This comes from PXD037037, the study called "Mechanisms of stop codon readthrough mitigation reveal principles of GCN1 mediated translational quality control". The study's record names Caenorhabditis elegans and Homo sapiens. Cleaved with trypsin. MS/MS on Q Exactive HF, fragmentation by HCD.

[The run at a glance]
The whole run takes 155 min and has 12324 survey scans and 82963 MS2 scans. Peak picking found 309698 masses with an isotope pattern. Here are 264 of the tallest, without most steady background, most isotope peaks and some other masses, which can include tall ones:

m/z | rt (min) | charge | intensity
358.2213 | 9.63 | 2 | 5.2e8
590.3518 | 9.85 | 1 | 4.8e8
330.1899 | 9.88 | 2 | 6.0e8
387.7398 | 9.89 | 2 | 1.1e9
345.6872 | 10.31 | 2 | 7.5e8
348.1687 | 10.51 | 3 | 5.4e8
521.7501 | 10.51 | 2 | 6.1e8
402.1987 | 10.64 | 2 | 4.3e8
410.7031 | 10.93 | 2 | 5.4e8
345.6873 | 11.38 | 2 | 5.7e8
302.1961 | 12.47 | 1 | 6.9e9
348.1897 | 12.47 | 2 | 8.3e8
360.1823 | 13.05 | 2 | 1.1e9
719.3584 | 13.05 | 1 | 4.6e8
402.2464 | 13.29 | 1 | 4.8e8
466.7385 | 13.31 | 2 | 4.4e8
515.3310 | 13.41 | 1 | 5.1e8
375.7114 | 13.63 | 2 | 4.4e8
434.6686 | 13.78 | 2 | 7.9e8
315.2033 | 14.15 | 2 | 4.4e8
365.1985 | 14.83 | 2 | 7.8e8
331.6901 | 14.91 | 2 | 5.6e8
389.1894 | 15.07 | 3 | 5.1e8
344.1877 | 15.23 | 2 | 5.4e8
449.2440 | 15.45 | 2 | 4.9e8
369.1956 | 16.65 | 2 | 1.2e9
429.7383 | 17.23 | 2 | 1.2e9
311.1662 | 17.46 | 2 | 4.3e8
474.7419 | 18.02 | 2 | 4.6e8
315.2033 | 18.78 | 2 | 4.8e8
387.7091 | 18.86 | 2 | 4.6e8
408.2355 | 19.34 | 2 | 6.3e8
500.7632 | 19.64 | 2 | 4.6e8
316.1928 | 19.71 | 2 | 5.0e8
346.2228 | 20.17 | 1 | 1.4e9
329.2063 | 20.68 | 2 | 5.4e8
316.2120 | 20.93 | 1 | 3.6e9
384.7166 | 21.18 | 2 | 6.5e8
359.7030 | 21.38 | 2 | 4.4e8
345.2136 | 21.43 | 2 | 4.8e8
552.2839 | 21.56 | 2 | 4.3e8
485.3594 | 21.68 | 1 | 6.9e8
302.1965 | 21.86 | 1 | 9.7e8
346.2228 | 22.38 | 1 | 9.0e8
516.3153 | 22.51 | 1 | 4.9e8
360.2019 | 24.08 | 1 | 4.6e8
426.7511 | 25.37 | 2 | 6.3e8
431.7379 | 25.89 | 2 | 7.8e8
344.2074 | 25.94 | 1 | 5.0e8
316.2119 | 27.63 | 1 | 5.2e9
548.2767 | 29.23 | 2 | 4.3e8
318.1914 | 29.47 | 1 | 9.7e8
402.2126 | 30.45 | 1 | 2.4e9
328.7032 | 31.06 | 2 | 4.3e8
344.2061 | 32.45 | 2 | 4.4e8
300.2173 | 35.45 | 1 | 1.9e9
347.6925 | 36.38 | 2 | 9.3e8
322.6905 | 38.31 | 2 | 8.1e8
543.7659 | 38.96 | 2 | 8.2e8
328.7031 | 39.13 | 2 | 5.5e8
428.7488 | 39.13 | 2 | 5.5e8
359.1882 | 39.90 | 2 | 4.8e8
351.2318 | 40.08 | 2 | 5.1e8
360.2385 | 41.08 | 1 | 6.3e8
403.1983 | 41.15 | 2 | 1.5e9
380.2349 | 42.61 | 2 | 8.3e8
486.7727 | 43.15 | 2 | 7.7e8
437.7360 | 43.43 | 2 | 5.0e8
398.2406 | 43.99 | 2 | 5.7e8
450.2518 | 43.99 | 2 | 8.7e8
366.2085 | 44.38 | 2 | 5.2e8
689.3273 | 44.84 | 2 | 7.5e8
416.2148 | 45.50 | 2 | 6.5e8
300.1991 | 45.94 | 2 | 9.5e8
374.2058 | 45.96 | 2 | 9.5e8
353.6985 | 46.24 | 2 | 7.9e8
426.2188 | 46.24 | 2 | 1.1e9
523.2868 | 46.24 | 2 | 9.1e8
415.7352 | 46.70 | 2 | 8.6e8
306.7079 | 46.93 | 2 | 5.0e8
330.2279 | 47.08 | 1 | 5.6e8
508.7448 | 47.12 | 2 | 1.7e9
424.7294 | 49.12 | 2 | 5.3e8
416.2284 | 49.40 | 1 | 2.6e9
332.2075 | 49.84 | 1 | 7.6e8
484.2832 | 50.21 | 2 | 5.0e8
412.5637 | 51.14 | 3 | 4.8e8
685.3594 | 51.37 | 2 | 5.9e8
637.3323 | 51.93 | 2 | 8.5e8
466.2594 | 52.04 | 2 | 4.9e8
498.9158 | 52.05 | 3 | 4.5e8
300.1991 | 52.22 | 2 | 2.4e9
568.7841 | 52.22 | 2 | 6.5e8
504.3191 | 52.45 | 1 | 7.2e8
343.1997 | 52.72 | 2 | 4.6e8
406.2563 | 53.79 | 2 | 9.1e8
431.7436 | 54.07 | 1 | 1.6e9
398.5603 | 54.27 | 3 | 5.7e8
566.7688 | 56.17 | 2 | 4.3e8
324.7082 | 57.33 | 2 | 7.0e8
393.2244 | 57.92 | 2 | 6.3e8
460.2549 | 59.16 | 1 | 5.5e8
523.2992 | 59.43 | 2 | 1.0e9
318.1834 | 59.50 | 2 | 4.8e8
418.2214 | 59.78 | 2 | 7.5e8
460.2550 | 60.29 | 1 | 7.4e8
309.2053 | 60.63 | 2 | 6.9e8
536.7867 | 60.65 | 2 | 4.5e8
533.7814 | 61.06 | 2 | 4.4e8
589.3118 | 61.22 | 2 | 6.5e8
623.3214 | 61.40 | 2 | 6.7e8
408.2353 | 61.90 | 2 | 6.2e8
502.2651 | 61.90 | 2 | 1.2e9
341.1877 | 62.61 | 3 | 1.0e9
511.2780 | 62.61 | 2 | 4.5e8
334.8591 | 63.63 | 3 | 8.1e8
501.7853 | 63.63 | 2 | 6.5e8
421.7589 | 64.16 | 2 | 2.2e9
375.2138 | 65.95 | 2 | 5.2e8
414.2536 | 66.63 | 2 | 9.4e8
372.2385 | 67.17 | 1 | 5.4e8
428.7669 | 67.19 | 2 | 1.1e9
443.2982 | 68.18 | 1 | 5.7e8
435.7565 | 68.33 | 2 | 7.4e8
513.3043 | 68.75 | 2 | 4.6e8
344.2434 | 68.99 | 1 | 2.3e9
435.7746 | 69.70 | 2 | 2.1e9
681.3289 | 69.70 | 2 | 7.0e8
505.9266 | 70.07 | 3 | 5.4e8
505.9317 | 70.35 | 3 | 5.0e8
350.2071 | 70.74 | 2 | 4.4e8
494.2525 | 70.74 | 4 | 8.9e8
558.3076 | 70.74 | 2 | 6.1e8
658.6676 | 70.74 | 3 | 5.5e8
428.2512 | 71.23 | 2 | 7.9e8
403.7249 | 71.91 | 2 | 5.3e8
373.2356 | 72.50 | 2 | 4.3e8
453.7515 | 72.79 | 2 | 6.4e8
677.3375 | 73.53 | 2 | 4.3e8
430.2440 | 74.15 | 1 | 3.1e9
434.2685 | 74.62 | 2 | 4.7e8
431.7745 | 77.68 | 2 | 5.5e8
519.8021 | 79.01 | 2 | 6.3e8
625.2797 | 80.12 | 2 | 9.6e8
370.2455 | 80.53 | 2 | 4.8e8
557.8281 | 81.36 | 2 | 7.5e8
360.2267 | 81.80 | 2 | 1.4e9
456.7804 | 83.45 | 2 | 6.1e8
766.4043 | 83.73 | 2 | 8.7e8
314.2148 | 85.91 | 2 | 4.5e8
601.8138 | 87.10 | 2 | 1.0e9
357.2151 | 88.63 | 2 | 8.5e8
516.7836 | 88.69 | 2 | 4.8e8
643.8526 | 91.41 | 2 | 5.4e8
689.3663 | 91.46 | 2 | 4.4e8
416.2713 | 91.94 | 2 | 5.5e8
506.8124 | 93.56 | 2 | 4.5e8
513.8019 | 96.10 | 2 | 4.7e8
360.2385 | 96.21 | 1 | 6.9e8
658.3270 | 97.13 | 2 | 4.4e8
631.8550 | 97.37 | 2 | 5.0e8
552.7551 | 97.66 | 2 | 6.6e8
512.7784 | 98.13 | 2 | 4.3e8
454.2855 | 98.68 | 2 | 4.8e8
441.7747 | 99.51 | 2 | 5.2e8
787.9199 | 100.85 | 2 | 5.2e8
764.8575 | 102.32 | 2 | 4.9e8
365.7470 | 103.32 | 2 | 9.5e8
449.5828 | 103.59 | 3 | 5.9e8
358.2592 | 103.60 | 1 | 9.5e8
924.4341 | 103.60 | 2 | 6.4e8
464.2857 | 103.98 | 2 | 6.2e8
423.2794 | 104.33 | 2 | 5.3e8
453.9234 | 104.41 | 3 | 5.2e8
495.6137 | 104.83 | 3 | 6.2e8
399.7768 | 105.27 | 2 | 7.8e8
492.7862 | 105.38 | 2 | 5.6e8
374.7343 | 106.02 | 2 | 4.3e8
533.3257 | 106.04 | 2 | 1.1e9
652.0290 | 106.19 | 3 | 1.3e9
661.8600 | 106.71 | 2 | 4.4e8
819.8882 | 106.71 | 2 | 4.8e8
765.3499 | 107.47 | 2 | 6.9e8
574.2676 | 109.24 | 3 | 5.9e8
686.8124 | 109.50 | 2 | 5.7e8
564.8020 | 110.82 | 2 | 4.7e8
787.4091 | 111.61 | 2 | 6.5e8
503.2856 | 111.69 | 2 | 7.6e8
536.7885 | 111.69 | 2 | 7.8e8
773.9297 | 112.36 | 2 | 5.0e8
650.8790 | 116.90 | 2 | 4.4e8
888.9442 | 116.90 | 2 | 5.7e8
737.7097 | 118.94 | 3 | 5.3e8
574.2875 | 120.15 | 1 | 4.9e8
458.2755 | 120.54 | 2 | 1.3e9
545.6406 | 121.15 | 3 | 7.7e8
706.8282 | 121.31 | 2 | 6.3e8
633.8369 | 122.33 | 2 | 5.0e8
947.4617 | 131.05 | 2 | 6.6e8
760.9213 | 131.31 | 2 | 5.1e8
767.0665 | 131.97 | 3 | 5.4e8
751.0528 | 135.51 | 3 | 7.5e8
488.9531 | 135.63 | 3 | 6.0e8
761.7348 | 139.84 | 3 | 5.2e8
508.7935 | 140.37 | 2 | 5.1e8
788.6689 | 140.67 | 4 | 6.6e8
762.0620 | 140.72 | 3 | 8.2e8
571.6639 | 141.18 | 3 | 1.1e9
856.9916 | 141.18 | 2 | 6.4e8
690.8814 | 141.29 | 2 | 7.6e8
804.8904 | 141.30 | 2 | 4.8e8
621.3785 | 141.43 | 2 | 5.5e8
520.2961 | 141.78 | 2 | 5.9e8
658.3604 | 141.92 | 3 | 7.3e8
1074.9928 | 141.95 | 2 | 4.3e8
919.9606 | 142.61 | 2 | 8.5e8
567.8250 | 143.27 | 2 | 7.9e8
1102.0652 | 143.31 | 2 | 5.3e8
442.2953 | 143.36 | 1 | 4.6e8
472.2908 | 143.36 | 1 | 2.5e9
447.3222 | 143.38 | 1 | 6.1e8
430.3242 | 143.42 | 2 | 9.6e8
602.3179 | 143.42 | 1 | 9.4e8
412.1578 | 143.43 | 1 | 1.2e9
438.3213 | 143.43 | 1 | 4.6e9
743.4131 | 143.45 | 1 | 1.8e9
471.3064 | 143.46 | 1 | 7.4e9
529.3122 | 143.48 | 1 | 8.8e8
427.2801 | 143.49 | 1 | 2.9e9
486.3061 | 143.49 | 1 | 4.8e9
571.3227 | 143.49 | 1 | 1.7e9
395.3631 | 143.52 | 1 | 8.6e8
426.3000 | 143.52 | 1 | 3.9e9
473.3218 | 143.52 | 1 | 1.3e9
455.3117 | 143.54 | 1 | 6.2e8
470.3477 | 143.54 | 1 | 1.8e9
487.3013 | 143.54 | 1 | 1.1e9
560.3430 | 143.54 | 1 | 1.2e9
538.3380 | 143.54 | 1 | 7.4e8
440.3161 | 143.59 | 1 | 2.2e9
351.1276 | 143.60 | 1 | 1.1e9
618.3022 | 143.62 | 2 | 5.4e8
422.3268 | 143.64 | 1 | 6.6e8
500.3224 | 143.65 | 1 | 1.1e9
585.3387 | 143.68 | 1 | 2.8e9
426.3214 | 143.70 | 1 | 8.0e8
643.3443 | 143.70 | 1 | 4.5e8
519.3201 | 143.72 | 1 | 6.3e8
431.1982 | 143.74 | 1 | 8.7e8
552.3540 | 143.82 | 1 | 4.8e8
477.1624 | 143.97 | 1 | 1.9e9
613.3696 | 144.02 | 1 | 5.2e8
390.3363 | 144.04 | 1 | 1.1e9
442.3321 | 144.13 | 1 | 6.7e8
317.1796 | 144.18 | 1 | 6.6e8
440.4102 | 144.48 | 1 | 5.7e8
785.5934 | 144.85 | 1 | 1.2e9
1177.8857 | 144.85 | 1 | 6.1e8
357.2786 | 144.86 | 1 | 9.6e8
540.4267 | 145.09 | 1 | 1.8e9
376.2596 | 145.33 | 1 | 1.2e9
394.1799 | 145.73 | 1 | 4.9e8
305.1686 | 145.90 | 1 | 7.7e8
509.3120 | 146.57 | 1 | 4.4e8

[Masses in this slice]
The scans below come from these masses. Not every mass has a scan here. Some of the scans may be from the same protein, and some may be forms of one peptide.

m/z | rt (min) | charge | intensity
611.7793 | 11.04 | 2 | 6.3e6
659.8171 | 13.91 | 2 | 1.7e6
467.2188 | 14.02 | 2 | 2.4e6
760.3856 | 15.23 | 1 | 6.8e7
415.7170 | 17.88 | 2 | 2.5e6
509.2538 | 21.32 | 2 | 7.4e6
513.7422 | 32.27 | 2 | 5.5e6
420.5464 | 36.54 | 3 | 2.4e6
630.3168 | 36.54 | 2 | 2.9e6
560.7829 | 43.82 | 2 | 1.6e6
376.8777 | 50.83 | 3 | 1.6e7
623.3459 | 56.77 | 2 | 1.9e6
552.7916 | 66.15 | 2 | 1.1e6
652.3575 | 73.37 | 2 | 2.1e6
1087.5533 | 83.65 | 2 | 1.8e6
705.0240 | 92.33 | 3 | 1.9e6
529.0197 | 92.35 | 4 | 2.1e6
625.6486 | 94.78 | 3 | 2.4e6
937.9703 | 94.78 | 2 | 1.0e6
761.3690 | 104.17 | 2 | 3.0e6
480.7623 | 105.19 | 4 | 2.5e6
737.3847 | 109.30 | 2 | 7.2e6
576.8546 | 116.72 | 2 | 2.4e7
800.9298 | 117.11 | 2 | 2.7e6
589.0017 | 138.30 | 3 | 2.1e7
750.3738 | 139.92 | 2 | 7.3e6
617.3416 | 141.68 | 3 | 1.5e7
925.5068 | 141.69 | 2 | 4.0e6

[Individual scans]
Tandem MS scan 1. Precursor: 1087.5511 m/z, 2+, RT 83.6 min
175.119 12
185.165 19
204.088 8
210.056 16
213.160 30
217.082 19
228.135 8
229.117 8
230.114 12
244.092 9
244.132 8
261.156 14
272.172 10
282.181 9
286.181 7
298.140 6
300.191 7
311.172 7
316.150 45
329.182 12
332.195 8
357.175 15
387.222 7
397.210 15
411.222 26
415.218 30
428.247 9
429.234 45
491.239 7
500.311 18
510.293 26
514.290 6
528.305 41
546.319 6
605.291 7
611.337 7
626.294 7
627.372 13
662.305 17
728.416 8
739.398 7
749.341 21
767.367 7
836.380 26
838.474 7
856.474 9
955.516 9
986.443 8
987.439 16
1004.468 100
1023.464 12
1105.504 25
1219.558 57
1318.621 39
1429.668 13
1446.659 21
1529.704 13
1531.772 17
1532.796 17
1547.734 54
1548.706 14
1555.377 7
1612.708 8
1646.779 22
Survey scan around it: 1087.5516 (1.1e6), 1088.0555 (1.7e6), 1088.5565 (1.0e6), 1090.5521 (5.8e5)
Assignment: LVSEVVTQVNTPASSGNTENK
Probability: 0.99
Runners-up: none close
From: 26S proteasome non-ATPase regulatory subunit 1 (rpn-2, Q18115)
Identified fragments: 185.165: a2; 213.160: b2; 217.082: int. SE; 228.135: int. QV; 229.117: int. EV; 230.114: int. TQ; 244.092: int. EN; 244.132: y2-NH3; 261.156: y2; 282.181: b3-H2O; 298.140: int. VSE-H2O; 300.191: b3; 311.172: int. VTQ-H2O; 316.150: int. VSE; 329.182: int. VTQ; 357.175: int. TPAS; 411.222: b4-H2O; 415.218: int. VSEV; 428.247: int. VVTQ; 429.234: b4; 491.239: y4; 500.311: a5; 510.293: b5-H2O; 528.305: b5; 605.291: y5; 627.372: b6; 662.305: y6; 728.416: b7; 749.341: y7; 836.380: y8; 838.474: b8-H2O; 856.474: b8; 986.443: y10-H2O; 987.439: y10-NH3; 1004.468: y10; 1105.504: y11; 1219.558: y12; 1318.621: y13; 1429.668: y14-NH3; 1446.659: y14; 1529.704: y15-H2O; 1547.734: y15; 1646.779: y16

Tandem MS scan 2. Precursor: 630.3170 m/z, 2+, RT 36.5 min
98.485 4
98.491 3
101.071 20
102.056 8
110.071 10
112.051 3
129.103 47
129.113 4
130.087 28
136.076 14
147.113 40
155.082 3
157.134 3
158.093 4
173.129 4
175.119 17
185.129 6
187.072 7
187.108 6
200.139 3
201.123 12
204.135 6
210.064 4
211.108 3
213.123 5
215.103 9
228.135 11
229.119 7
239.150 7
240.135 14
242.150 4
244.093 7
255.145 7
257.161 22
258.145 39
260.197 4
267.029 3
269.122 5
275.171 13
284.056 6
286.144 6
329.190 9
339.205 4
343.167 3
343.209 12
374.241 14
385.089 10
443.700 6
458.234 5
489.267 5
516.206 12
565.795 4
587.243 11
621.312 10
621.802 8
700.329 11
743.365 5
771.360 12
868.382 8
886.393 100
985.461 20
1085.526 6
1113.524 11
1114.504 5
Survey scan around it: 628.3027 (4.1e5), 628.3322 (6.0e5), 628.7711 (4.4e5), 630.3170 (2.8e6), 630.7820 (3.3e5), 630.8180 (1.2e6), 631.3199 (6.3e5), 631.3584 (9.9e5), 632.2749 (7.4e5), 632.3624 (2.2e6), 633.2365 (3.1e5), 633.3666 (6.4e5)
Assignment: ERDDALADVQK
Probability: 0.99
Runners-up: none close
From: Phorbol-ester/DAG-type domain-containing protein (citk-2, Q21025)
Identified fragments: 101.071: imm(Q); 102.056: a1; 129.103: y1-H2O; 129.113: imm(R); 130.087: y1-NH3; 147.113: y1; 157.134: int. AL-CO; 185.129: int. AL; 187.072: int. DA; 187.108: int. DV-CO; 200.139: int. VQ-CO; 215.103: int. DV; 228.135: int. VQ; 257.161: y2-H2O; 258.145: y2-NH3; 269.122: b2-NH3; 275.171: y2; 374.241: y3; 443.700: b8^2; 489.267: y4; 516.206: b4; 565.795: y10^2; 587.243: b5; 621.312: p-H2O^2; 621.802: p-NH3^2; 700.329: b6; 743.365: a7; 771.360: b7; 868.382: b8-H2O; 886.393: b8; 985.461: b9; 1085.526: a10; 1113.524: b10

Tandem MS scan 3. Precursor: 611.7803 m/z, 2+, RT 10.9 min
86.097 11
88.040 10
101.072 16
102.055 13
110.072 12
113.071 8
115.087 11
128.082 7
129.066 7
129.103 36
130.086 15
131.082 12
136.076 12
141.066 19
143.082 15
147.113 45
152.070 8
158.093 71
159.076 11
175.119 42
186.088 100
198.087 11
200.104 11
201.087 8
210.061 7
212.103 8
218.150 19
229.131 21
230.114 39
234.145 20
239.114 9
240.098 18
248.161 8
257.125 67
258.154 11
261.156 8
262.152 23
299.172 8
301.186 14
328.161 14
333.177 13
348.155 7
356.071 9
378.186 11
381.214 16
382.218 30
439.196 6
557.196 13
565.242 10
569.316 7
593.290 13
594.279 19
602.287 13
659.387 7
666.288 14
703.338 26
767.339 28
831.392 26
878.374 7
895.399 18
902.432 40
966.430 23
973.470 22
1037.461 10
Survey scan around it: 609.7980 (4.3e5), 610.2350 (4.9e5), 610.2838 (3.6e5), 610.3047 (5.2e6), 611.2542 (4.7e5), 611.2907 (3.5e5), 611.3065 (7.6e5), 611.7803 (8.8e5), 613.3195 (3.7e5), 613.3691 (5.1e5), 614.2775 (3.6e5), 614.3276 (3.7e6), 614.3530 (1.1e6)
Assignment: NAAAQTTNEM(+15.99)R
Probability: 0.99
Runners-up: none close
From: DUF148 domain-containing protein (CELE_Y47G6A.15, Q65XX4)
Identified fragments: 101.072: imm(Q); 102.055: imm(E); 158.093: a2; 175.119: y1; 186.088: b2; 229.131: a3; 239.114: b3-H2O; 240.098: b3-NH3; 257.125: b3; 328.161: b4; 439.196: b5-NH3; 565.242: y4; 602.287: y5-CH4SO; 666.288: y5; 703.338: y6-CH4SO; 767.339: y6; 831.392: y7-CH4SO; 878.374: y7-NH3; 895.399: y7; 902.432: y8-CH4SO; 966.430: y8; 973.470: y9-CH4SO; 1037.461: y9

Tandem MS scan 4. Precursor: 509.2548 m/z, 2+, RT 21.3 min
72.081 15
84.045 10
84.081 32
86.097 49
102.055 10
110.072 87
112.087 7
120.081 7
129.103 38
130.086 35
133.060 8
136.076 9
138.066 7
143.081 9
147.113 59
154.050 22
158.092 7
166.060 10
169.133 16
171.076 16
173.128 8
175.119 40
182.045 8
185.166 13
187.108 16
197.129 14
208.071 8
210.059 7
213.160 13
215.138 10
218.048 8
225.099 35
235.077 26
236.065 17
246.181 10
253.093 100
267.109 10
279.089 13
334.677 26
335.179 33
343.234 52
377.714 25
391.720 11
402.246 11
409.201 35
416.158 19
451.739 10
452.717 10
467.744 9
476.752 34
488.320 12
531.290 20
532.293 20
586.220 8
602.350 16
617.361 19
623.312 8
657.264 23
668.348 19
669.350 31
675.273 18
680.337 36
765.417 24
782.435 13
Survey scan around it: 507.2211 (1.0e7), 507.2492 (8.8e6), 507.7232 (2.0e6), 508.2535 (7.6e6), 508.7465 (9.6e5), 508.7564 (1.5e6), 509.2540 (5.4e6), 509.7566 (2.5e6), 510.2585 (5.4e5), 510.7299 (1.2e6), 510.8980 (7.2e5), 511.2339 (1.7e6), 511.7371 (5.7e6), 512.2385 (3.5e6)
Assignment: DHYSTAPVK
Probability: 0.99
Runners-up: none close
From: Strictosidine synthase conserved region domain-containing protein (CELE_T12G3.4, Q22437)
Identified fragments: 72.081: imm(V); 84.081: imm(K-NH3); 110.072: imm(H); 129.103: y1-H2O; 130.086: y1-NH3; 136.076: imm(Y); 147.113: y1; 225.099: a2; 246.181: y2; 253.093: b2; 343.234: y3; 416.158: b3; 451.739: y8^2; 586.220: b5-H2O; 602.350: y6; 657.264: b6-H2O; 675.273: b6; 765.417: y7

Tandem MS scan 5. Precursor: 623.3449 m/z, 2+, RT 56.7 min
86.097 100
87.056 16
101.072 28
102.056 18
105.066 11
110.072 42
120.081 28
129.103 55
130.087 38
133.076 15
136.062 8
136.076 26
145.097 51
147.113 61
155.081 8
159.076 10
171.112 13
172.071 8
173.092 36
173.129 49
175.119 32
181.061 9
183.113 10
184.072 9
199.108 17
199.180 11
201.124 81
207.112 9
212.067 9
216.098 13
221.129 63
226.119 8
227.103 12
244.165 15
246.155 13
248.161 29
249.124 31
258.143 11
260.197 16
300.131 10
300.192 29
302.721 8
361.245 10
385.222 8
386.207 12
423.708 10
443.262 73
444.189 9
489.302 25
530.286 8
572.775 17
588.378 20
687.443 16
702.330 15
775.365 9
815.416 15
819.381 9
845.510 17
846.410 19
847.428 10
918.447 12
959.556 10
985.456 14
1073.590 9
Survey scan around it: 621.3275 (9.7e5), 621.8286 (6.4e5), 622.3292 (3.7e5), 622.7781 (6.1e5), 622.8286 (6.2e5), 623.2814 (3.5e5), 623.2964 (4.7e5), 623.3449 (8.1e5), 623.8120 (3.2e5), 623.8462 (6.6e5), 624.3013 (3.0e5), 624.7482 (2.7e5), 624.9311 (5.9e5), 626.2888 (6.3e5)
Assignment: TANNGTVVGAITK
Probability: 0.99
Runners-up: none close
From: Phospholipid scramblase (scrm-1, O45799)
Identified fragments: 86.097: imm(L/I); 87.056: imm(N); 129.103: y1-H2O; 130.087: y1-NH3; 145.097: a2; 147.113: y1; 155.081: b2-H2O; 173.092: b2; 248.161: y2; 258.143: int. GTV; 300.131: int. ANN; 300.192: int. TVV; 361.245: y3; 489.302: y5; 588.378: y6; 687.443: y7; 845.510: y9; 959.556: y10; 1073.590: y11

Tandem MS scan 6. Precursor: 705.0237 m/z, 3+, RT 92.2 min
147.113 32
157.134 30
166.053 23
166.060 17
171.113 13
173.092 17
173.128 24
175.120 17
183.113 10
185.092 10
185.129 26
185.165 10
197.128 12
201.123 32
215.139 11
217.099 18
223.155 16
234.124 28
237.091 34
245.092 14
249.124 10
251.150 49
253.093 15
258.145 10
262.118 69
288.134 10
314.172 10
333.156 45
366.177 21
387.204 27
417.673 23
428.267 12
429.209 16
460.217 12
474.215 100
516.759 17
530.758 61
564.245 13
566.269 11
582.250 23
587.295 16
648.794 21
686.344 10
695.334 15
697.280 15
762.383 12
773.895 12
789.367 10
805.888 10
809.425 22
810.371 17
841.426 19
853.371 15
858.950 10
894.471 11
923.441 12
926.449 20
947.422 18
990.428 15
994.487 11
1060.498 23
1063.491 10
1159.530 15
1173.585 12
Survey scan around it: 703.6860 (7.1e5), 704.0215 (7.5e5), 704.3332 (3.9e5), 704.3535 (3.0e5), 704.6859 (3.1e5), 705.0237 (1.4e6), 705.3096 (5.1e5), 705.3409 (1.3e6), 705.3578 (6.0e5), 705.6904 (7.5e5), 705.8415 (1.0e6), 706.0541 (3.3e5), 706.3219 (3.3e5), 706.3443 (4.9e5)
Assignment: FNAVASLGLIHHGQESSAM(+15.99)K
Probability: 0.90
Runners-up: none close
From: 26S proteasome non-ATPase regulatory subunit 1 (rpn-2, Q18115)
Identified fragments: 147.113: y1; 234.124: a2; 245.092: b2-NH3; 258.145: int. VAS; 262.118: b2; 333.156: b3; 564.245: y10^2; 686.344: b7-NH3; 762.383: y14^2; 789.367: y8-CH4SO; 805.888: y15^2; 841.426: y16^2; 853.371: y8; 990.428: y9; 1063.491: y10-CH4SO

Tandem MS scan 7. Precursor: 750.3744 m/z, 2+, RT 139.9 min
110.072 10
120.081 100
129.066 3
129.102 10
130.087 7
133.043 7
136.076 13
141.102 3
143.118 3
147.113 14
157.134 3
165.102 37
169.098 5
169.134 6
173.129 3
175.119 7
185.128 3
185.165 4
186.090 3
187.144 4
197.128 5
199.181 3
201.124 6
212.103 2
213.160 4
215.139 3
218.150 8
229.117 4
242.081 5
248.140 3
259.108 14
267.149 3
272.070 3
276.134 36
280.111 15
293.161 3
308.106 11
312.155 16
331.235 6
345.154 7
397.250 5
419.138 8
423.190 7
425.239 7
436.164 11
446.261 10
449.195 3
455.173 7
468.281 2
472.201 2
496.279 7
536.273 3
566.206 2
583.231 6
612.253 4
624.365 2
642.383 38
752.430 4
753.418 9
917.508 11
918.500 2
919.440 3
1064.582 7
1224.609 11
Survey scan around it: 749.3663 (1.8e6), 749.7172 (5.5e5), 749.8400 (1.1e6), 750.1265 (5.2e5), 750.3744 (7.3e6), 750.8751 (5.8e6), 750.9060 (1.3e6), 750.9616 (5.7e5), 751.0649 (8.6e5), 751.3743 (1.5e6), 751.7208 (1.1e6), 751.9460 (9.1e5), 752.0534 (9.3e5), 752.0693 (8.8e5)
Assignment: FQC(+57.02)FFQPVDLAK
Probability: 0.99
Runners-up: none close
From: GOLD domain-containing protein (tmed-1, Q21336)
Identified fragments: 120.081: imm(F); 129.102: y1-H2O; 130.087: y1-NH3; 133.043: imm(C(cam)); 147.113: y1; 157.134: int. LA-CO; 169.134: int. PV-CO; 185.128: int. LA; 197.128: int. PV; 201.124: y2-NH3; 218.150: y2; 229.117: int. DL; 248.140: a2; 259.108: b2-NH3; 276.134: b2; 280.111: int. C(+57.02)F-CO; 308.106: int. C(+57.02)F; 312.155: int. PVD; 331.235: y3; 419.138: b3-NH3; 425.239: int. PVDL; 436.164: b3; 446.261: y4; 455.173: int. C(+57.02)FF; 496.279: int. PVDLA; 566.206: b4-NH3; 583.231: b4; 642.383: y6; 752.430: y7-H2O; 753.418: y7-NH3; 917.508: y8; 1064.582: y9; 1224.609: y10

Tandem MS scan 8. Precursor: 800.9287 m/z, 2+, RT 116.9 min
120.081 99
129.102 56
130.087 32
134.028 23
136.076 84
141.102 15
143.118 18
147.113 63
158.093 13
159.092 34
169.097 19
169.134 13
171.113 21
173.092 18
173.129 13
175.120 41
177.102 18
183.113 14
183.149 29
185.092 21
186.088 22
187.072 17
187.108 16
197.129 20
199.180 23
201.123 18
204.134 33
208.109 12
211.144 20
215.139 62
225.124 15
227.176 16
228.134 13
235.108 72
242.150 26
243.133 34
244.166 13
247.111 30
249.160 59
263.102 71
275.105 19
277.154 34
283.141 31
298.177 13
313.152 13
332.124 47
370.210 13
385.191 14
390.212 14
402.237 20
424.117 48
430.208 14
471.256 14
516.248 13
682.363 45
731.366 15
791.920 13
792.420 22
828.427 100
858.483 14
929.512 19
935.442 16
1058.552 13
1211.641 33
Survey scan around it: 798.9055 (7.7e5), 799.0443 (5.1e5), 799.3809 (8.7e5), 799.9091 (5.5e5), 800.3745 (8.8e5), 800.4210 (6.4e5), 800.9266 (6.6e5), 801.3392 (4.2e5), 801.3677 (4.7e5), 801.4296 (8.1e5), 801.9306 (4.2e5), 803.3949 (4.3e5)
Assignment: YIVTEHGIANLWGK
Probability: 0.20
Runners-up: EIFPGQFVPSVSHR with an M+1 precursor (confidence 0.15)
Identified fragments, assuming the first: 129.102: y1-H2O; 130.087: y1-NH3; 136.076: imm(Y); 147.113: y1; 159.092: imm(W); 187.108: y2-NH3; 204.134: y2; 242.150: int. GIA; 249.160: a2; 277.154: b2; 390.212: y3; 791.920: p-H2O^2; 792.420: p-NH3^2; 858.483: y8; 1211.641: b11

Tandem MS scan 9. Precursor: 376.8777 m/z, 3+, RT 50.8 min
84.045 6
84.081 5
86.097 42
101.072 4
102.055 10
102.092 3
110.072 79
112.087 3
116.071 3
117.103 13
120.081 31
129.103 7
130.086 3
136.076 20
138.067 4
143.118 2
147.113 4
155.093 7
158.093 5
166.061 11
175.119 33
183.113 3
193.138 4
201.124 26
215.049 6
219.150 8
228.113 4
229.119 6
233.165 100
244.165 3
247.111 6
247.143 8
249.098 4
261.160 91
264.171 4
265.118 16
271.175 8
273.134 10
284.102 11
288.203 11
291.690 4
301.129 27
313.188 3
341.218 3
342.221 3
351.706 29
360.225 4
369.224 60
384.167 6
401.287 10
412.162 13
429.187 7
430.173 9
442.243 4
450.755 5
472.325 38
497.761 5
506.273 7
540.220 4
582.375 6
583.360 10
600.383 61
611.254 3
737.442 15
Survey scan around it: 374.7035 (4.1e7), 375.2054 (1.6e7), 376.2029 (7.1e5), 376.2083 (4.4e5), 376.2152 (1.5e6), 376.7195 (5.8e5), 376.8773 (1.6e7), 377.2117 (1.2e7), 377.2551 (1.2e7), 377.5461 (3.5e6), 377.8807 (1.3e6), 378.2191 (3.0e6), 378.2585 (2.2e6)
Assignment: VEYHQALLR
Probability: 0.99
Runners-up: none close
From: GOLD domain-containing protein (tmed-1, Q21336)
Identified fragments: 84.045: imm(E-H2O); 86.097: imm(L/I); 101.072: imm(Q); 102.055: imm(E); 110.072: imm(H); 112.087: imm(R-NH3); 136.076: imm(Y); 158.093: y1-NH3; 175.119: y1; 201.124: a2; 229.119: b2; 271.175: y2-NH3; 273.134: int. YH-CO; 288.203: y2; 301.129: int. YH; 313.188: int. QAL; 369.224: y6^2; 401.287: y3; 412.162: int. EYH-H2O; 429.187: int. YHQ; 430.173: int. EYH; 442.243: y7-NH3^2; 450.755: y7^2; 472.325: y4; 506.273: y8-H2O^2; 583.360: y5-NH3; 600.383: y5; 737.442: y6

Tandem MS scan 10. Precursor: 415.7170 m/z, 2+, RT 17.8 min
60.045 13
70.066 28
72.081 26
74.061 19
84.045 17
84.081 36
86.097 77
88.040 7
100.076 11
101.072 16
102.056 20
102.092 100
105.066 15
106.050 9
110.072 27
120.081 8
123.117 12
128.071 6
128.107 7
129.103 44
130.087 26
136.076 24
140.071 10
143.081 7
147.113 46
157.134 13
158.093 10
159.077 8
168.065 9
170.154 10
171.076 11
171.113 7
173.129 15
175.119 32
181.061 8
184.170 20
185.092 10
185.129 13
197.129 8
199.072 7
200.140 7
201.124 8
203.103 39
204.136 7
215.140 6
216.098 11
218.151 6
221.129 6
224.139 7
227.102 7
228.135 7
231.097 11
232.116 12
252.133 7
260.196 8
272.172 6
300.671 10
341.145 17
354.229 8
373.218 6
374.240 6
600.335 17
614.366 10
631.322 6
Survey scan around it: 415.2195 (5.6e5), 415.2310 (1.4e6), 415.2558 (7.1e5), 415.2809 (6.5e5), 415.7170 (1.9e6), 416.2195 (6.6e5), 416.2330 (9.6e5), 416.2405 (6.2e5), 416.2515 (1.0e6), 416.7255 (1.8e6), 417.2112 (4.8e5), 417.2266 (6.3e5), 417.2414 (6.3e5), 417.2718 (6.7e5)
Assignment: TEPENIK
Probability: 0.50
Runners-up: none close
From: Syntaxin-binding protein 1 (uncp-18, O44412), if the peptide is right
Identified fragments: 70.066: imm(P); 74.061: a1; 84.045: imm(E-H2O); 84.081: imm(K-NH3); 86.097: imm(L/I); 102.056: imm(E); 129.103: y1-H2O; 130.087: y1-NH3; 147.113: y1; 203.103: a2; 231.097: b2; 260.196: y2; 300.671: y5^2; 341.145: int. PEN; 374.240: y3; 600.335: y5

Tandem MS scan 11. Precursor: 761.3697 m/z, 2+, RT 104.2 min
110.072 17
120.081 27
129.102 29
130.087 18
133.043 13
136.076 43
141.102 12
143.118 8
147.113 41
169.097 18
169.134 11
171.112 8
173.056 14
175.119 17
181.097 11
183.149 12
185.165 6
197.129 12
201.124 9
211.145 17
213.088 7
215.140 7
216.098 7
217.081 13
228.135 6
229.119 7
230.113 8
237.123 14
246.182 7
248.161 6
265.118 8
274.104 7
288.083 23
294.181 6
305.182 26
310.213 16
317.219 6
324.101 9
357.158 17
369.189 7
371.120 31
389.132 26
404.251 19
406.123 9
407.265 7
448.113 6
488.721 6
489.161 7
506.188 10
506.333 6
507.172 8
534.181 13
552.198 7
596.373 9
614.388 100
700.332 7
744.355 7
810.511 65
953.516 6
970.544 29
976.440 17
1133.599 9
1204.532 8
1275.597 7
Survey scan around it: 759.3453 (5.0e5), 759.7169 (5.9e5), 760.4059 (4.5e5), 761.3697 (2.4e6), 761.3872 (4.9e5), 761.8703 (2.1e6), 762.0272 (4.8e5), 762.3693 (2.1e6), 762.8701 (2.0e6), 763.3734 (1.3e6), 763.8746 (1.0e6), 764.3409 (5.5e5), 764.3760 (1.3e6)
Assignment: DGDTYC(+57.02)PVPLVGTK
Probability: 0.99
Runners-up: none close
From: Protein SUP-1 (sup-1, Q9XWU2)
Identified fragments: 129.102: y1-H2O; 130.087: y1-NH3; 133.043: imm(C(cam)); 136.076: imm(Y); 147.113: y1; 169.134: int. PV-CO; 173.056: b2; 183.149: int. PL-CO; 197.129: int. PV; 211.145: int. PL; 217.081: int. DT; 237.123: int. TY-CO; 248.161: y2; 265.118: int. TY; 274.104: int. GDT; 288.083: b3; 294.181: int. PVP; 305.182: y3; 310.213: int. VPL; 324.101: int. YC(+57.02); 357.158: int. C(+57.02)PV; 371.120: b4-H2O; 389.132: b4; 404.251: y4; 407.265: int. PVPL; 506.333: int. PVPLV; 534.181: b5-H2O; 552.198: b5; 596.373: y6-H2O; 614.388: y6; 810.511: y8; 953.516: y9-NH3; 970.544: y9; 1133.599: y10

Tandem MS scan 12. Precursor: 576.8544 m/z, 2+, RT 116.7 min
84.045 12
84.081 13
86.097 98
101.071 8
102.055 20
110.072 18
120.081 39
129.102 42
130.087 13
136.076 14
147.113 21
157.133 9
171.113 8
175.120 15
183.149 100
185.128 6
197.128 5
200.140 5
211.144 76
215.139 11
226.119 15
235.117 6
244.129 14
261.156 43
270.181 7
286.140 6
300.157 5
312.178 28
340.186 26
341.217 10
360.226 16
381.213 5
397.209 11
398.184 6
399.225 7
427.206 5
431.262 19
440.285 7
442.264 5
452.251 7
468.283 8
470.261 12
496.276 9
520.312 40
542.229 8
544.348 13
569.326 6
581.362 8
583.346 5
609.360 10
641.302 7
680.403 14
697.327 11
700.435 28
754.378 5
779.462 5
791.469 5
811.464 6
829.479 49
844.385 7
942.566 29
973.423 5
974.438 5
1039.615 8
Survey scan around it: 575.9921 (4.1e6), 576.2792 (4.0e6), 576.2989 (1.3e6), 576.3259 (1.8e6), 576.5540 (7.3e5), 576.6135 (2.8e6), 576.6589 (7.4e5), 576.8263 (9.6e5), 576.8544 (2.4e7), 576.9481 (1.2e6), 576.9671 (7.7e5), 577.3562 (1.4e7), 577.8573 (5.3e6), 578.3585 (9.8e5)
Assignment: IPLEGVLAVNK
Probability: 0.99
Runners-up: none close
From: Strictosidine synthase conserved region domain-containing protein (CELE_T12G3.4, Q22437)
Identified fragments: 84.045: imm(E-H2O); 84.081: imm(K-NH3); 86.097: imm(L/I); 102.055: imm(E); 129.102: y1-H2O; 130.087: y1-NH3; 147.113: y1; 157.133: int. LA-CO; 171.113: int. AV; 183.149: a2; 185.128: int. LA; 211.144: b2; 244.129: y2-NH3; 261.156: y2; 270.181: int. GVL; 286.140: int. EGV; 300.157: int. LEG; 340.186: int. PLE; 341.217: int. GVLA; 360.226: y3; 397.209: int. PLEG; 399.225: int. LEGV; 431.262: y4; 496.276: int. PLEGV; 520.312: y10^2; 544.348: y5; 581.362: a6; 609.360: b6; 700.435: y7; 811.464: y8-H2O; 829.479: y8; 942.566: y9; 1039.615: y10

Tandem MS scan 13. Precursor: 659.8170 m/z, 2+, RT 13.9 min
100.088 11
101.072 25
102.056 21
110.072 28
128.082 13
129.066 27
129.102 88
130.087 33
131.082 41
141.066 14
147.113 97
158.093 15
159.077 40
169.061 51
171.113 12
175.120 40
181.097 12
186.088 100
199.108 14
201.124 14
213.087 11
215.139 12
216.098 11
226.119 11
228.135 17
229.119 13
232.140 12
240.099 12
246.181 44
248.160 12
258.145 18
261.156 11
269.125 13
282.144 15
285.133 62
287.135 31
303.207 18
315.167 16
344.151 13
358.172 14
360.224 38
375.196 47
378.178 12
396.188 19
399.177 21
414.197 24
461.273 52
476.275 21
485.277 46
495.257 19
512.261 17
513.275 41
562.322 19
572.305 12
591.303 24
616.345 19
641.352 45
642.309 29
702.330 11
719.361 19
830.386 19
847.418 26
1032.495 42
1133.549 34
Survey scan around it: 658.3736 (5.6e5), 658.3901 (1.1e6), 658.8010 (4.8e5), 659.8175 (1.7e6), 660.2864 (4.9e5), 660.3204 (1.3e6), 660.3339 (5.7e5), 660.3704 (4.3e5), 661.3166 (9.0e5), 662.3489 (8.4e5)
Assignment: GQTGQQQDTEVK
Probability: 0.99
Runners-up: none close
From: PB1 domain-containing protein (hpo-35, Q93726)
Identified fragments: 101.072: imm(Q); 102.056: imm(E); 129.102: y1-H2O; 130.087: y1-NH3; 147.113: y1; 158.093: a2; 169.061: b2-NH3; 186.088: b2; 246.181: y2; 269.125: b3-H2O; 287.135: b3; 344.151: b4; 476.275: y4; 591.303: y5; 702.330: y6-NH3; 719.361: y6; 830.386: y7-NH3; 847.418: y7; 1032.495: y9; 1133.549: y10

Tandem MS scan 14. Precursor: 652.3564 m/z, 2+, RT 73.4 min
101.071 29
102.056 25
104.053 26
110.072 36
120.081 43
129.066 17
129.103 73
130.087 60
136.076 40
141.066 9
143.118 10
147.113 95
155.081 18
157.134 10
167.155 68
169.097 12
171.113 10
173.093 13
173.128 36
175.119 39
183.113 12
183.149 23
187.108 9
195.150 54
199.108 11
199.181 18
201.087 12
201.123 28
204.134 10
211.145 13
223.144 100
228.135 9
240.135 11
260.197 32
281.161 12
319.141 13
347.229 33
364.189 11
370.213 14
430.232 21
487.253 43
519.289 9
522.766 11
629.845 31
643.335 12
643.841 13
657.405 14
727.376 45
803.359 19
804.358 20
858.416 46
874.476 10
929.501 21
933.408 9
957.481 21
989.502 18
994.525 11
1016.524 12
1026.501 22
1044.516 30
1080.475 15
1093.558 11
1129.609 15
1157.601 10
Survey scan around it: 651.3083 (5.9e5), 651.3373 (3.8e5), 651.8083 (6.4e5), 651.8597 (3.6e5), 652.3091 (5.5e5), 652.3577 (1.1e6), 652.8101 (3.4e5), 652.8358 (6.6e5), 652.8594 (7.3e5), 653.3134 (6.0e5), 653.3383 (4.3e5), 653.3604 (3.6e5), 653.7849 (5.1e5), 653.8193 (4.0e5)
Assignment: RQLEAEMVSLK
Probability: 0.98
Runners-up: none close
From: DUF148 domain-containing protein (CELE_Y47G6A.15, Q65XX4)
Identified fragments: 101.071: imm(Q); 102.056: imm(E); 104.053: imm(M); 129.103: y1-H2O; 130.087: y1-NH3; 147.113: y1; 260.197: y2; 347.229: y3; 364.189: b6^2; 522.766: b9^2; 643.841: p-NH3^2; 727.376: b6; 858.416: b7; 957.481: b8; 1016.524: a9; 1026.501: b9-H2O; 1044.516: b9; 1129.609: a10; 1157.601: b10

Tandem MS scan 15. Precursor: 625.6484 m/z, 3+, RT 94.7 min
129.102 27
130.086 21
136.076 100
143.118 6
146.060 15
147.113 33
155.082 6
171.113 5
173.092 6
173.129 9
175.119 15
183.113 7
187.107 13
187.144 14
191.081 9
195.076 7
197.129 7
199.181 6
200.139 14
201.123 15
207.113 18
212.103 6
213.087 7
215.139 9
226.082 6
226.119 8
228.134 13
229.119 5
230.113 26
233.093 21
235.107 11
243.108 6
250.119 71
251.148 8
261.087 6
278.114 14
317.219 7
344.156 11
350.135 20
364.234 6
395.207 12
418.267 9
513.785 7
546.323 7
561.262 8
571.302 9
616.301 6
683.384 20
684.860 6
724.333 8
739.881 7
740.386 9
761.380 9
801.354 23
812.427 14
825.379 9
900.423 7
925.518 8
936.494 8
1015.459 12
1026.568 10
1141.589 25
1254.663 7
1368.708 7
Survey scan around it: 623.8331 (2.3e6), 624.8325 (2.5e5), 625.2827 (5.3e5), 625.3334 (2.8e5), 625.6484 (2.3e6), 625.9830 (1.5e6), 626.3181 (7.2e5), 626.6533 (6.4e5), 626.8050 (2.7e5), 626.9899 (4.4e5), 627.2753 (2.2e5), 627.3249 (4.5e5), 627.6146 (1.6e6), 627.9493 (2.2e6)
Assignment: NYTQNIDTLEHQTGIK
Probability: 0.99
Runners-up: none close
From: NAD-dependent protein deacetylase sir-2.1 (sir-2.1, Q21921)
Identified fragments: 129.102: y1-H2O; 130.086: y1-NH3; 136.076: imm(Y); 143.118: int. GI-CO; 147.113: y1; 171.113: int. GI; 187.144: int. TL-CO; 197.129: int. TL-H2O; 200.139: int. NI-CO; 201.123: y4-NH3^2; 212.103: int. TQ-H2O; 215.139: int. TL; 228.134: int. NI; 229.119: int. ID; 230.113: int. TQ; 243.108: int. QN; 250.119: a2; 261.087: b2-NH3; 278.114: b2; 317.219: y3; 344.156: int. TQN; 418.267: y4; 513.785: y9^2; 546.323: y5; 571.302: y10^2; 683.384: y6; 684.860: y12^2; 739.881: y13-H2O^2; 740.386: y13-NH3^2; 812.427: y7; 925.518: y8; 1026.568: y9; 1141.589: y10; 1254.663: y11; 1368.708: y12

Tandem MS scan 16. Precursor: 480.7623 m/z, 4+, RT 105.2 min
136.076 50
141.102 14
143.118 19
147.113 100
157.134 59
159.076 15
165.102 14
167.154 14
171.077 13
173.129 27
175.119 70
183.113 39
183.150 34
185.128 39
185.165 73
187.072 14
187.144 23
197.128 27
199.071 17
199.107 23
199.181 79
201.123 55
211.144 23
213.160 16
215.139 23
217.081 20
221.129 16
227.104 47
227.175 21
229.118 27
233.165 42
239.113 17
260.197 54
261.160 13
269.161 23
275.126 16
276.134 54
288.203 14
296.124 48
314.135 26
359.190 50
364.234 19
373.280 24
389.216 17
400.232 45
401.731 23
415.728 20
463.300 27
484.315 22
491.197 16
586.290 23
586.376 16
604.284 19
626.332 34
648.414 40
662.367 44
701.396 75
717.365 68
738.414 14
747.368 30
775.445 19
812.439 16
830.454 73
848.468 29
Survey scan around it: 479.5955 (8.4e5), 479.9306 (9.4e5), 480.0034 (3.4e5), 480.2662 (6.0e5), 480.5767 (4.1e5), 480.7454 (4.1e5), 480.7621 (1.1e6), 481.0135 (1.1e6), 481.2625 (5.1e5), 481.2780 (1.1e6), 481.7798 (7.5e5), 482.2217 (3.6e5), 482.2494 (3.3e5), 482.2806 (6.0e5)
Assignment: LLHHTDIPESEFQIIK
Probability: 0.99
Runners-up: none close
From: Syntaxin-binding protein 1 (uncp-18, O44412)
Identified fragments: 147.113: y1; 187.144: y3^2; 199.181: a2; 227.175: b2; 260.197: y2; 296.124: int. PES-H2O; 314.135: int. PES; 359.190: b6^2; 364.234: b3; 373.280: y3; 389.216: int. FQI; 415.728: b7^2; 484.315: y4-NH3; 491.197: int. HHTD; 648.414: y5; 717.365: b6; 812.439: b7-H2O; 830.454: b7

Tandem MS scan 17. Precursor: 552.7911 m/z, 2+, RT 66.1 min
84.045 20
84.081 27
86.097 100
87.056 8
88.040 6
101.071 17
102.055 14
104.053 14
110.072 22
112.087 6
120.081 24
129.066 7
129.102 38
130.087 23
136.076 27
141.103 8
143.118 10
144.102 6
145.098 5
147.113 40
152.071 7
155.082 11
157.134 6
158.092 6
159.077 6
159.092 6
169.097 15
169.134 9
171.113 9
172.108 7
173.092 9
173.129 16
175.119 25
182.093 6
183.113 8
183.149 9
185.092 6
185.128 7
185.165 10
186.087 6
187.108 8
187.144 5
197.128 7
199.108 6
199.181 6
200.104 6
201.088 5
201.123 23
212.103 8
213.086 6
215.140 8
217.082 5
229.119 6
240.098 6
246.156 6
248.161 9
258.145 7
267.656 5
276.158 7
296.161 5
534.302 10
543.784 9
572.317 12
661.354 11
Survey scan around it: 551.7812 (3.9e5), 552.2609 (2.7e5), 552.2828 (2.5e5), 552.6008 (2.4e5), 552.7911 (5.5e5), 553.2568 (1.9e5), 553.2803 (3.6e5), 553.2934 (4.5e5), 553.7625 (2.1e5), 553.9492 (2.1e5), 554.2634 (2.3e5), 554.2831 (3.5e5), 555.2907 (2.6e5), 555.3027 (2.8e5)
Assignment: QALMSNLAEK
Probability: 0.90
Runners-up: none close
From: Phorbol-ester/DAG-type domain-containing protein (citk-2, Q21025)
Identified fragments: 84.045: imm(E-H2O); 84.081: imm(K-NH3); 86.097: imm(L/I); 87.056: imm(N); 101.071: a1; 102.055: imm(E); 104.053: imm(M); 129.102: y1-H2O; 130.087: y1-NH3; 147.113: y1; 172.108: a2; 182.093: b2-H2O; 200.104: b2; 258.145: y2-H2O; 276.158: y2; 296.161: b3-NH3; 543.784: p-H2O^2; 661.354: y6

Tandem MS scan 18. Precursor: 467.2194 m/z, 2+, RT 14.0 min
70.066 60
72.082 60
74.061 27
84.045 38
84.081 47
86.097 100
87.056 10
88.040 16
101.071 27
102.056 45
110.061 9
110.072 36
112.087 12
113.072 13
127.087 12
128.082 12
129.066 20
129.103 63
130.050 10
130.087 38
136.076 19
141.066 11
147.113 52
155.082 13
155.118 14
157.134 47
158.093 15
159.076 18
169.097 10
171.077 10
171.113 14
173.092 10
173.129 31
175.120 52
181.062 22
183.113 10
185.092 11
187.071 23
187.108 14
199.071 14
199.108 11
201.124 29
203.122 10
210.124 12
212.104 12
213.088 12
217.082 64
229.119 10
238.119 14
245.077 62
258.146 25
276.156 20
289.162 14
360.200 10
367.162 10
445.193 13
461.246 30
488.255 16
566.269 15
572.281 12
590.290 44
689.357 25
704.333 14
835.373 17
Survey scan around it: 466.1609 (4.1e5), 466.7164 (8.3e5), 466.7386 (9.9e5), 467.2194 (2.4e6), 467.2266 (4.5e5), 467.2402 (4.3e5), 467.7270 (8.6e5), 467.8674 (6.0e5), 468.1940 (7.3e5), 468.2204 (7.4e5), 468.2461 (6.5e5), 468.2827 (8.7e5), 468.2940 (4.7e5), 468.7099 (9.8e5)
Assignment: DEVETANR
Probability: 0.99
Runners-up: none close
From: DUF148 domain-containing protein (CELE_Y47G6A.15, Q65XX4)
Identified fragments: 72.082: imm(V); 74.061: imm(T); 84.045: imm(E-H2O); 87.056: imm(N); 88.040: a1; 102.056: imm(E); 112.087: imm(R-NH3); 158.093: y1-NH3; 175.120: y1; 217.082: a2; 245.077: b2; 289.162: y2; 360.200: y3; 461.246: y4; 572.281: y5-H2O; 590.290: y5; 689.357: y6

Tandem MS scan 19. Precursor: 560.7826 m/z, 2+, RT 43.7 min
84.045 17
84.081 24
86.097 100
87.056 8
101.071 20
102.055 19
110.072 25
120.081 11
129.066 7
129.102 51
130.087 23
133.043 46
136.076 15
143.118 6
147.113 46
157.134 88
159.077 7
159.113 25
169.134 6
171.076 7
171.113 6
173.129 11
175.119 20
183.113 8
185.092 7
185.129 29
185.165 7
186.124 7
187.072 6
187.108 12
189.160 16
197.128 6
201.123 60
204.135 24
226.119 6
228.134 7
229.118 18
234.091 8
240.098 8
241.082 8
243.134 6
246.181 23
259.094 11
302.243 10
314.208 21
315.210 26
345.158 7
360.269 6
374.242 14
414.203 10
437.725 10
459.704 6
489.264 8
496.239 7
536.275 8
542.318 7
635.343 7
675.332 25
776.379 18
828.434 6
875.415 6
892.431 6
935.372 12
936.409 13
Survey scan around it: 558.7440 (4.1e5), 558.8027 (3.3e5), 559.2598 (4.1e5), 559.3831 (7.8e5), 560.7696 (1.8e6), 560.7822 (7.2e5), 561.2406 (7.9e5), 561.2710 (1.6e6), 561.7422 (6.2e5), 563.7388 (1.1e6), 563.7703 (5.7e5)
Assignment: VEQEVEM(+15.99)LK
Probability: 0.70
Runners-up: VEQELEM(+15.99)VK (confidence 0.30)
From: Phorbol-ester/DAG-type domain-containing protein (citk-2, Q21025), if the peptide is right
Identified fragments, assuming the first: 84.045: imm(E-H2O); 84.081: imm(K-NH3); 86.097: imm(L/I); 101.071: imm(Q); 102.055: imm(E); 129.102: y1-H2O; 130.087: y1-NH3; 147.113: y1; 201.123: a2; 229.118: b2; 437.725: y7-H2O^2; 536.275: y4; 635.343: y5; 875.415: y7-NH3

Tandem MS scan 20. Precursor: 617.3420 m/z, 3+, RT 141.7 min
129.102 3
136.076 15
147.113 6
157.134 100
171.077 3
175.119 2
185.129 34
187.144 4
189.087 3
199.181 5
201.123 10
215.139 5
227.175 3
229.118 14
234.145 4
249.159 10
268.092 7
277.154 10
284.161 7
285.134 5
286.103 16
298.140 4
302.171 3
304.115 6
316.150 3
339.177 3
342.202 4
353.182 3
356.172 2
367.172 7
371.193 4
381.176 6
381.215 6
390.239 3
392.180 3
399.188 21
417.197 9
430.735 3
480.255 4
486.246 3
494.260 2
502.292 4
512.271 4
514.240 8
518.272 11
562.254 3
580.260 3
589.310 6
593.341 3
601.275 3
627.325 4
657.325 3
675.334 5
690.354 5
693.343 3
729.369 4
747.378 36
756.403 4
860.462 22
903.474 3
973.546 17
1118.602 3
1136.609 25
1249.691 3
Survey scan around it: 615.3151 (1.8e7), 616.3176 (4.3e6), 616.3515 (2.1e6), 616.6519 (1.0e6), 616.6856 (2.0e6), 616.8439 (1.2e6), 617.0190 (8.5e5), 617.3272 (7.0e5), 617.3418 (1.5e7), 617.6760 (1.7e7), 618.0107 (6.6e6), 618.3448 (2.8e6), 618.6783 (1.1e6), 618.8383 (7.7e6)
Assignment: AILDSTIYLIGTAHFSK
Probability: 0.99
Runners-up: none close
From: TraB domain-containing protein (CELE_F38A5.2, H2KZA2)
Identified fragments: 129.102: y1-H2O; 136.076: imm(Y); 147.113: y1; 157.134: a2; 171.077: int. ST-H2O; 185.129: b2; 187.144: int. TI-CO; 189.087: int. ST; 199.181: int. IL-CO; 201.123: int. LD-CO; 215.139: int. TI; 227.175: int. IL; 229.118: int. LD; 234.145: y2; 249.159: int. IY-CO; 277.154: int. IY; 284.161: int. STI-H2O; 285.134: int. HF; 286.103: int. DST-H2O; 298.140: int. LDS-H2O; 302.171: int. STI; 304.115: int. DST; 316.150: int. LDS; 342.202: int. ILD; 356.172: int. AHF; 367.172: int. GTAH; 381.215: y3; 390.239: int. IYL; 417.197: int. LDST; 430.735: y8^2; 518.272: y4; 589.310: y5; 690.354: y6; 729.369: y7-H2O; 747.378: y7; 860.462: y8; 973.546: y9; 1118.602: y10-H2O; 1136.609: y10; 1249.691: y11

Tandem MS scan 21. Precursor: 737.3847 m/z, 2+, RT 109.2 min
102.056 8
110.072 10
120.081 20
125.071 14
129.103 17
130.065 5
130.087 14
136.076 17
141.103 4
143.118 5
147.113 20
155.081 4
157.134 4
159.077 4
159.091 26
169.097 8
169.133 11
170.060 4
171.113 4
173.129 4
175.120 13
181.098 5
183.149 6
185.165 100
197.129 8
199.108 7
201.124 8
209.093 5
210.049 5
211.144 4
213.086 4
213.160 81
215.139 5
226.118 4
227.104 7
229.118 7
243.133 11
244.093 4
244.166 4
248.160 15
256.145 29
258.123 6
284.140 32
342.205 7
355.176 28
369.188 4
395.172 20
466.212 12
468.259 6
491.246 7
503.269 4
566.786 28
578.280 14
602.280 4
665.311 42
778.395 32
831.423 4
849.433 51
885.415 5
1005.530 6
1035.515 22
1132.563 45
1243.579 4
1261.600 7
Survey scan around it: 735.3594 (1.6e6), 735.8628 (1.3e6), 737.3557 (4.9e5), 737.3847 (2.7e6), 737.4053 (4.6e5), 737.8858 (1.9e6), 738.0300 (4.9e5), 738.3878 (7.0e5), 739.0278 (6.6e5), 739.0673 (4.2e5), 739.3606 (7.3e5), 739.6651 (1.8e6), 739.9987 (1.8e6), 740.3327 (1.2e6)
Assignment: VLEPWALSSNETK
Probability: 0.99
Runners-up: none close
From: DNA polymerase V (CELE_K04C2.2, Q21210)
Identified fragments: 102.056: imm(E); 129.103: y1-H2O; 130.087: y1-NH3; 147.113: y1; 159.091: imm(W); 173.129: int. LS-CO; 185.165: a2; 199.108: int. EP-CO; 201.124: int. LS; 209.093: int. EP-H2O; 213.160: b2; 215.139: int. LE-CO; 227.104: int. EP; 243.133: int. LE; 244.093: int. NE; 248.160: y2; 256.145: int. PW-CO; 258.123: int. WA; 284.140: int. PW; 342.205: b3; 355.176: int. PWA; 468.259: int. PWAL; 491.246: y4; 566.786: y10^2; 578.280: y5; 665.311: y6; 778.395: y7; 831.423: y8-H2O; 849.433: y8; 1035.515: y9; 1132.563: y10; 1261.600: y11

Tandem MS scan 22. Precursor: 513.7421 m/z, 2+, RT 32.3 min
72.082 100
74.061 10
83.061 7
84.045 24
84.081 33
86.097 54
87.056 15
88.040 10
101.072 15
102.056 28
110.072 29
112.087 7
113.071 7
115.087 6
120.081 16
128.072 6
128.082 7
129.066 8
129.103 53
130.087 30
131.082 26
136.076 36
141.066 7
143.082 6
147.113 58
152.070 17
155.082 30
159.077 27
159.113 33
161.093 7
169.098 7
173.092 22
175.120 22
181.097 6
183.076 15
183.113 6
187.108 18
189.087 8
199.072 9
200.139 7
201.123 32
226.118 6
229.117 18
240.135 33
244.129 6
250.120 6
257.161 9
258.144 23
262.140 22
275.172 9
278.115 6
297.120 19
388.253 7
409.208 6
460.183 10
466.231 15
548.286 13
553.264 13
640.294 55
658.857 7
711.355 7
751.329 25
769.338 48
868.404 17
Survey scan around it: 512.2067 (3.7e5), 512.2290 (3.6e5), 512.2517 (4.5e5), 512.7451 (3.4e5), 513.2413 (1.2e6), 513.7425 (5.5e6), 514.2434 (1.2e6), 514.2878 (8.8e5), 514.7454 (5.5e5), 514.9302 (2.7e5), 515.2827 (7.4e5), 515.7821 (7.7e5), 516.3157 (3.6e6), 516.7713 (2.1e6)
Assignment: ASVESSGFDK
Probability: 0.99
Runners-up: none close
From: DNA polymerase V (CELE_K04C2.2, Q21210)
Identified fragments: 72.082: imm(V); 84.045: imm(E-H2O); 84.081: imm(K-NH3); 88.040: imm(D); 102.056: imm(E); 120.081: imm(F); 129.103: y1-H2O; 130.087: y1-NH3; 131.082: a2; 141.066: b2-H2O; 147.113: y1; 159.077: b2; 159.113: int. SV-CO; 169.098: int. SV-H2O; 187.108: int. SV; 201.123: int. VE-CO; 229.117: int. VE; 240.135: b3-H2O; 244.129: y2-H2O; 258.144: b3; 262.140: y2; 409.208: y3; 466.231: y4; 553.264: y5; 640.294: y6; 751.329: y7-H2O; 769.338: y7; 868.404: y8

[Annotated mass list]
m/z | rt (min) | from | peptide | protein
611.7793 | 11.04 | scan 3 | NAAAQTTNEM(+15.99)R | DUF148 domain-containing protein (Q65XX4)
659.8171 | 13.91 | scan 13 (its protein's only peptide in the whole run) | GQTGQQQDTEVK | hpo-35 (rests on one peptide)
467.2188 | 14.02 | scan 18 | DEVETANR | DUF148 domain-containing protein (Q65XX4)
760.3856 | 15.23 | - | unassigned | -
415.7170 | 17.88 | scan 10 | TEPENIK (uncertain) | uncp-18, if the peptide is right
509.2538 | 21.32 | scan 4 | DHYSTAPVK | Strictosidine synthase conserved region domain-containing protein (Q22437)
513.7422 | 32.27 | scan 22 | ASVESSGFDK | DNA polymerase V (Q21210)
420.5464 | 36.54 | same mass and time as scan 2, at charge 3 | ERDDALADVQK | citk-2
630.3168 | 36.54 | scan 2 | ERDDALADVQK | citk-2
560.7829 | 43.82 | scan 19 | VEQEVEM(+15.99)LK (uncertain) | citk-2, if the peptide is right
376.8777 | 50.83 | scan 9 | VEYHQALLR | tmed-1
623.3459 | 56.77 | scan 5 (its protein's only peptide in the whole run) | TANNGTVVGAITK | scrm-1 (rests on one peptide)
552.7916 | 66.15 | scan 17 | QALMSNLAEK | citk-2
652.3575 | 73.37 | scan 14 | RQLEAEMVSLK | DUF148 domain-containing protein (Q65XX4)
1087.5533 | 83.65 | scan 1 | LVSEVVTQVNTPASSGNTENK | rpn-2
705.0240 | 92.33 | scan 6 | FNAVASLGLIHHGQESSAM(+15.99)K | rpn-2
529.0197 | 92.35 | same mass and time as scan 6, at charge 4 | FNAVASLGLIHHGQESSAM(+15.99)K | rpn-2
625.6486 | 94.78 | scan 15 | NYTQNIDTLEHQTGIK | sir-2.1
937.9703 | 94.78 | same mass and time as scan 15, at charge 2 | NYTQNIDTLEHQTGIK | sir-2.1
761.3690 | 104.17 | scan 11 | DGDTYC(+57.02)PVPLVGTK | sup-1
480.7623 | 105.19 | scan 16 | LLHHTDIPESEFQIIK | uncp-18
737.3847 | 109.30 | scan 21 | VLEPWALSSNETK | DNA polymerase V (Q21210)
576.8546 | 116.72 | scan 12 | IPLEGVLAVNK | Strictosidine synthase conserved region domain-containing protein (Q22437)
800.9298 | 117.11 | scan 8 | YIVTEHGIANLWGK (only a guess) | -
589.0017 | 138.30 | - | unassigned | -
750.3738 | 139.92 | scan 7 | FQC(+57.02)FFQPVDLAK | tmed-1
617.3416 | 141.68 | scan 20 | AILDSTIYLIGTAHFSK | TraB domain-containing protein (H2KZA2)
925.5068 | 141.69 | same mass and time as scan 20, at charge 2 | AILDSTIYLIGTAHFSK | TraB domain-containing protein (H2KZA2)

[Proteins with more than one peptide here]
- Scans 1 and 6: 2 peptides of 26S proteasome non-ATPase regulatory subunit 1 (rpn-2, Q18115). These scans cover residues 379-398 and 933-953 of its 965 residues.
- Scans 2 and 17: 2 peptides of Phorbol-ester/DAG-type domain-containing protein (citk-2, Q21025). These scans cover residues 367-377 and 700-709 of its 1286 residues. Scan 19 may belong here too.
- Scans 3, 14 and 18: 3 peptides of DUF148 domain-containing protein (CELE_Y47G6A.15, Q65XX4). These scans cover residues 82-92, 135-142 and 177-187 of its 278 residues.
- Scans 4 and 12: 2 peptides of Strictosidine synthase conserved region domain-containing protein (CELE_T12G3.4, Q22437). These scans cover residues 86-96 and 318-326 of its 447 residues.
- Scans 7 and 9: 2 peptides of GOLD domain-containing protein (tmed-1, Q21336). These scans cover residues 34-45 and 167-175 of its 234 residues.
- Scans 21 and 22: 2 peptides of DNA polymerase V (CELE_K04C2.2, Q21210). These scans cover residues 246-255 and 260-272 of its 990 residues.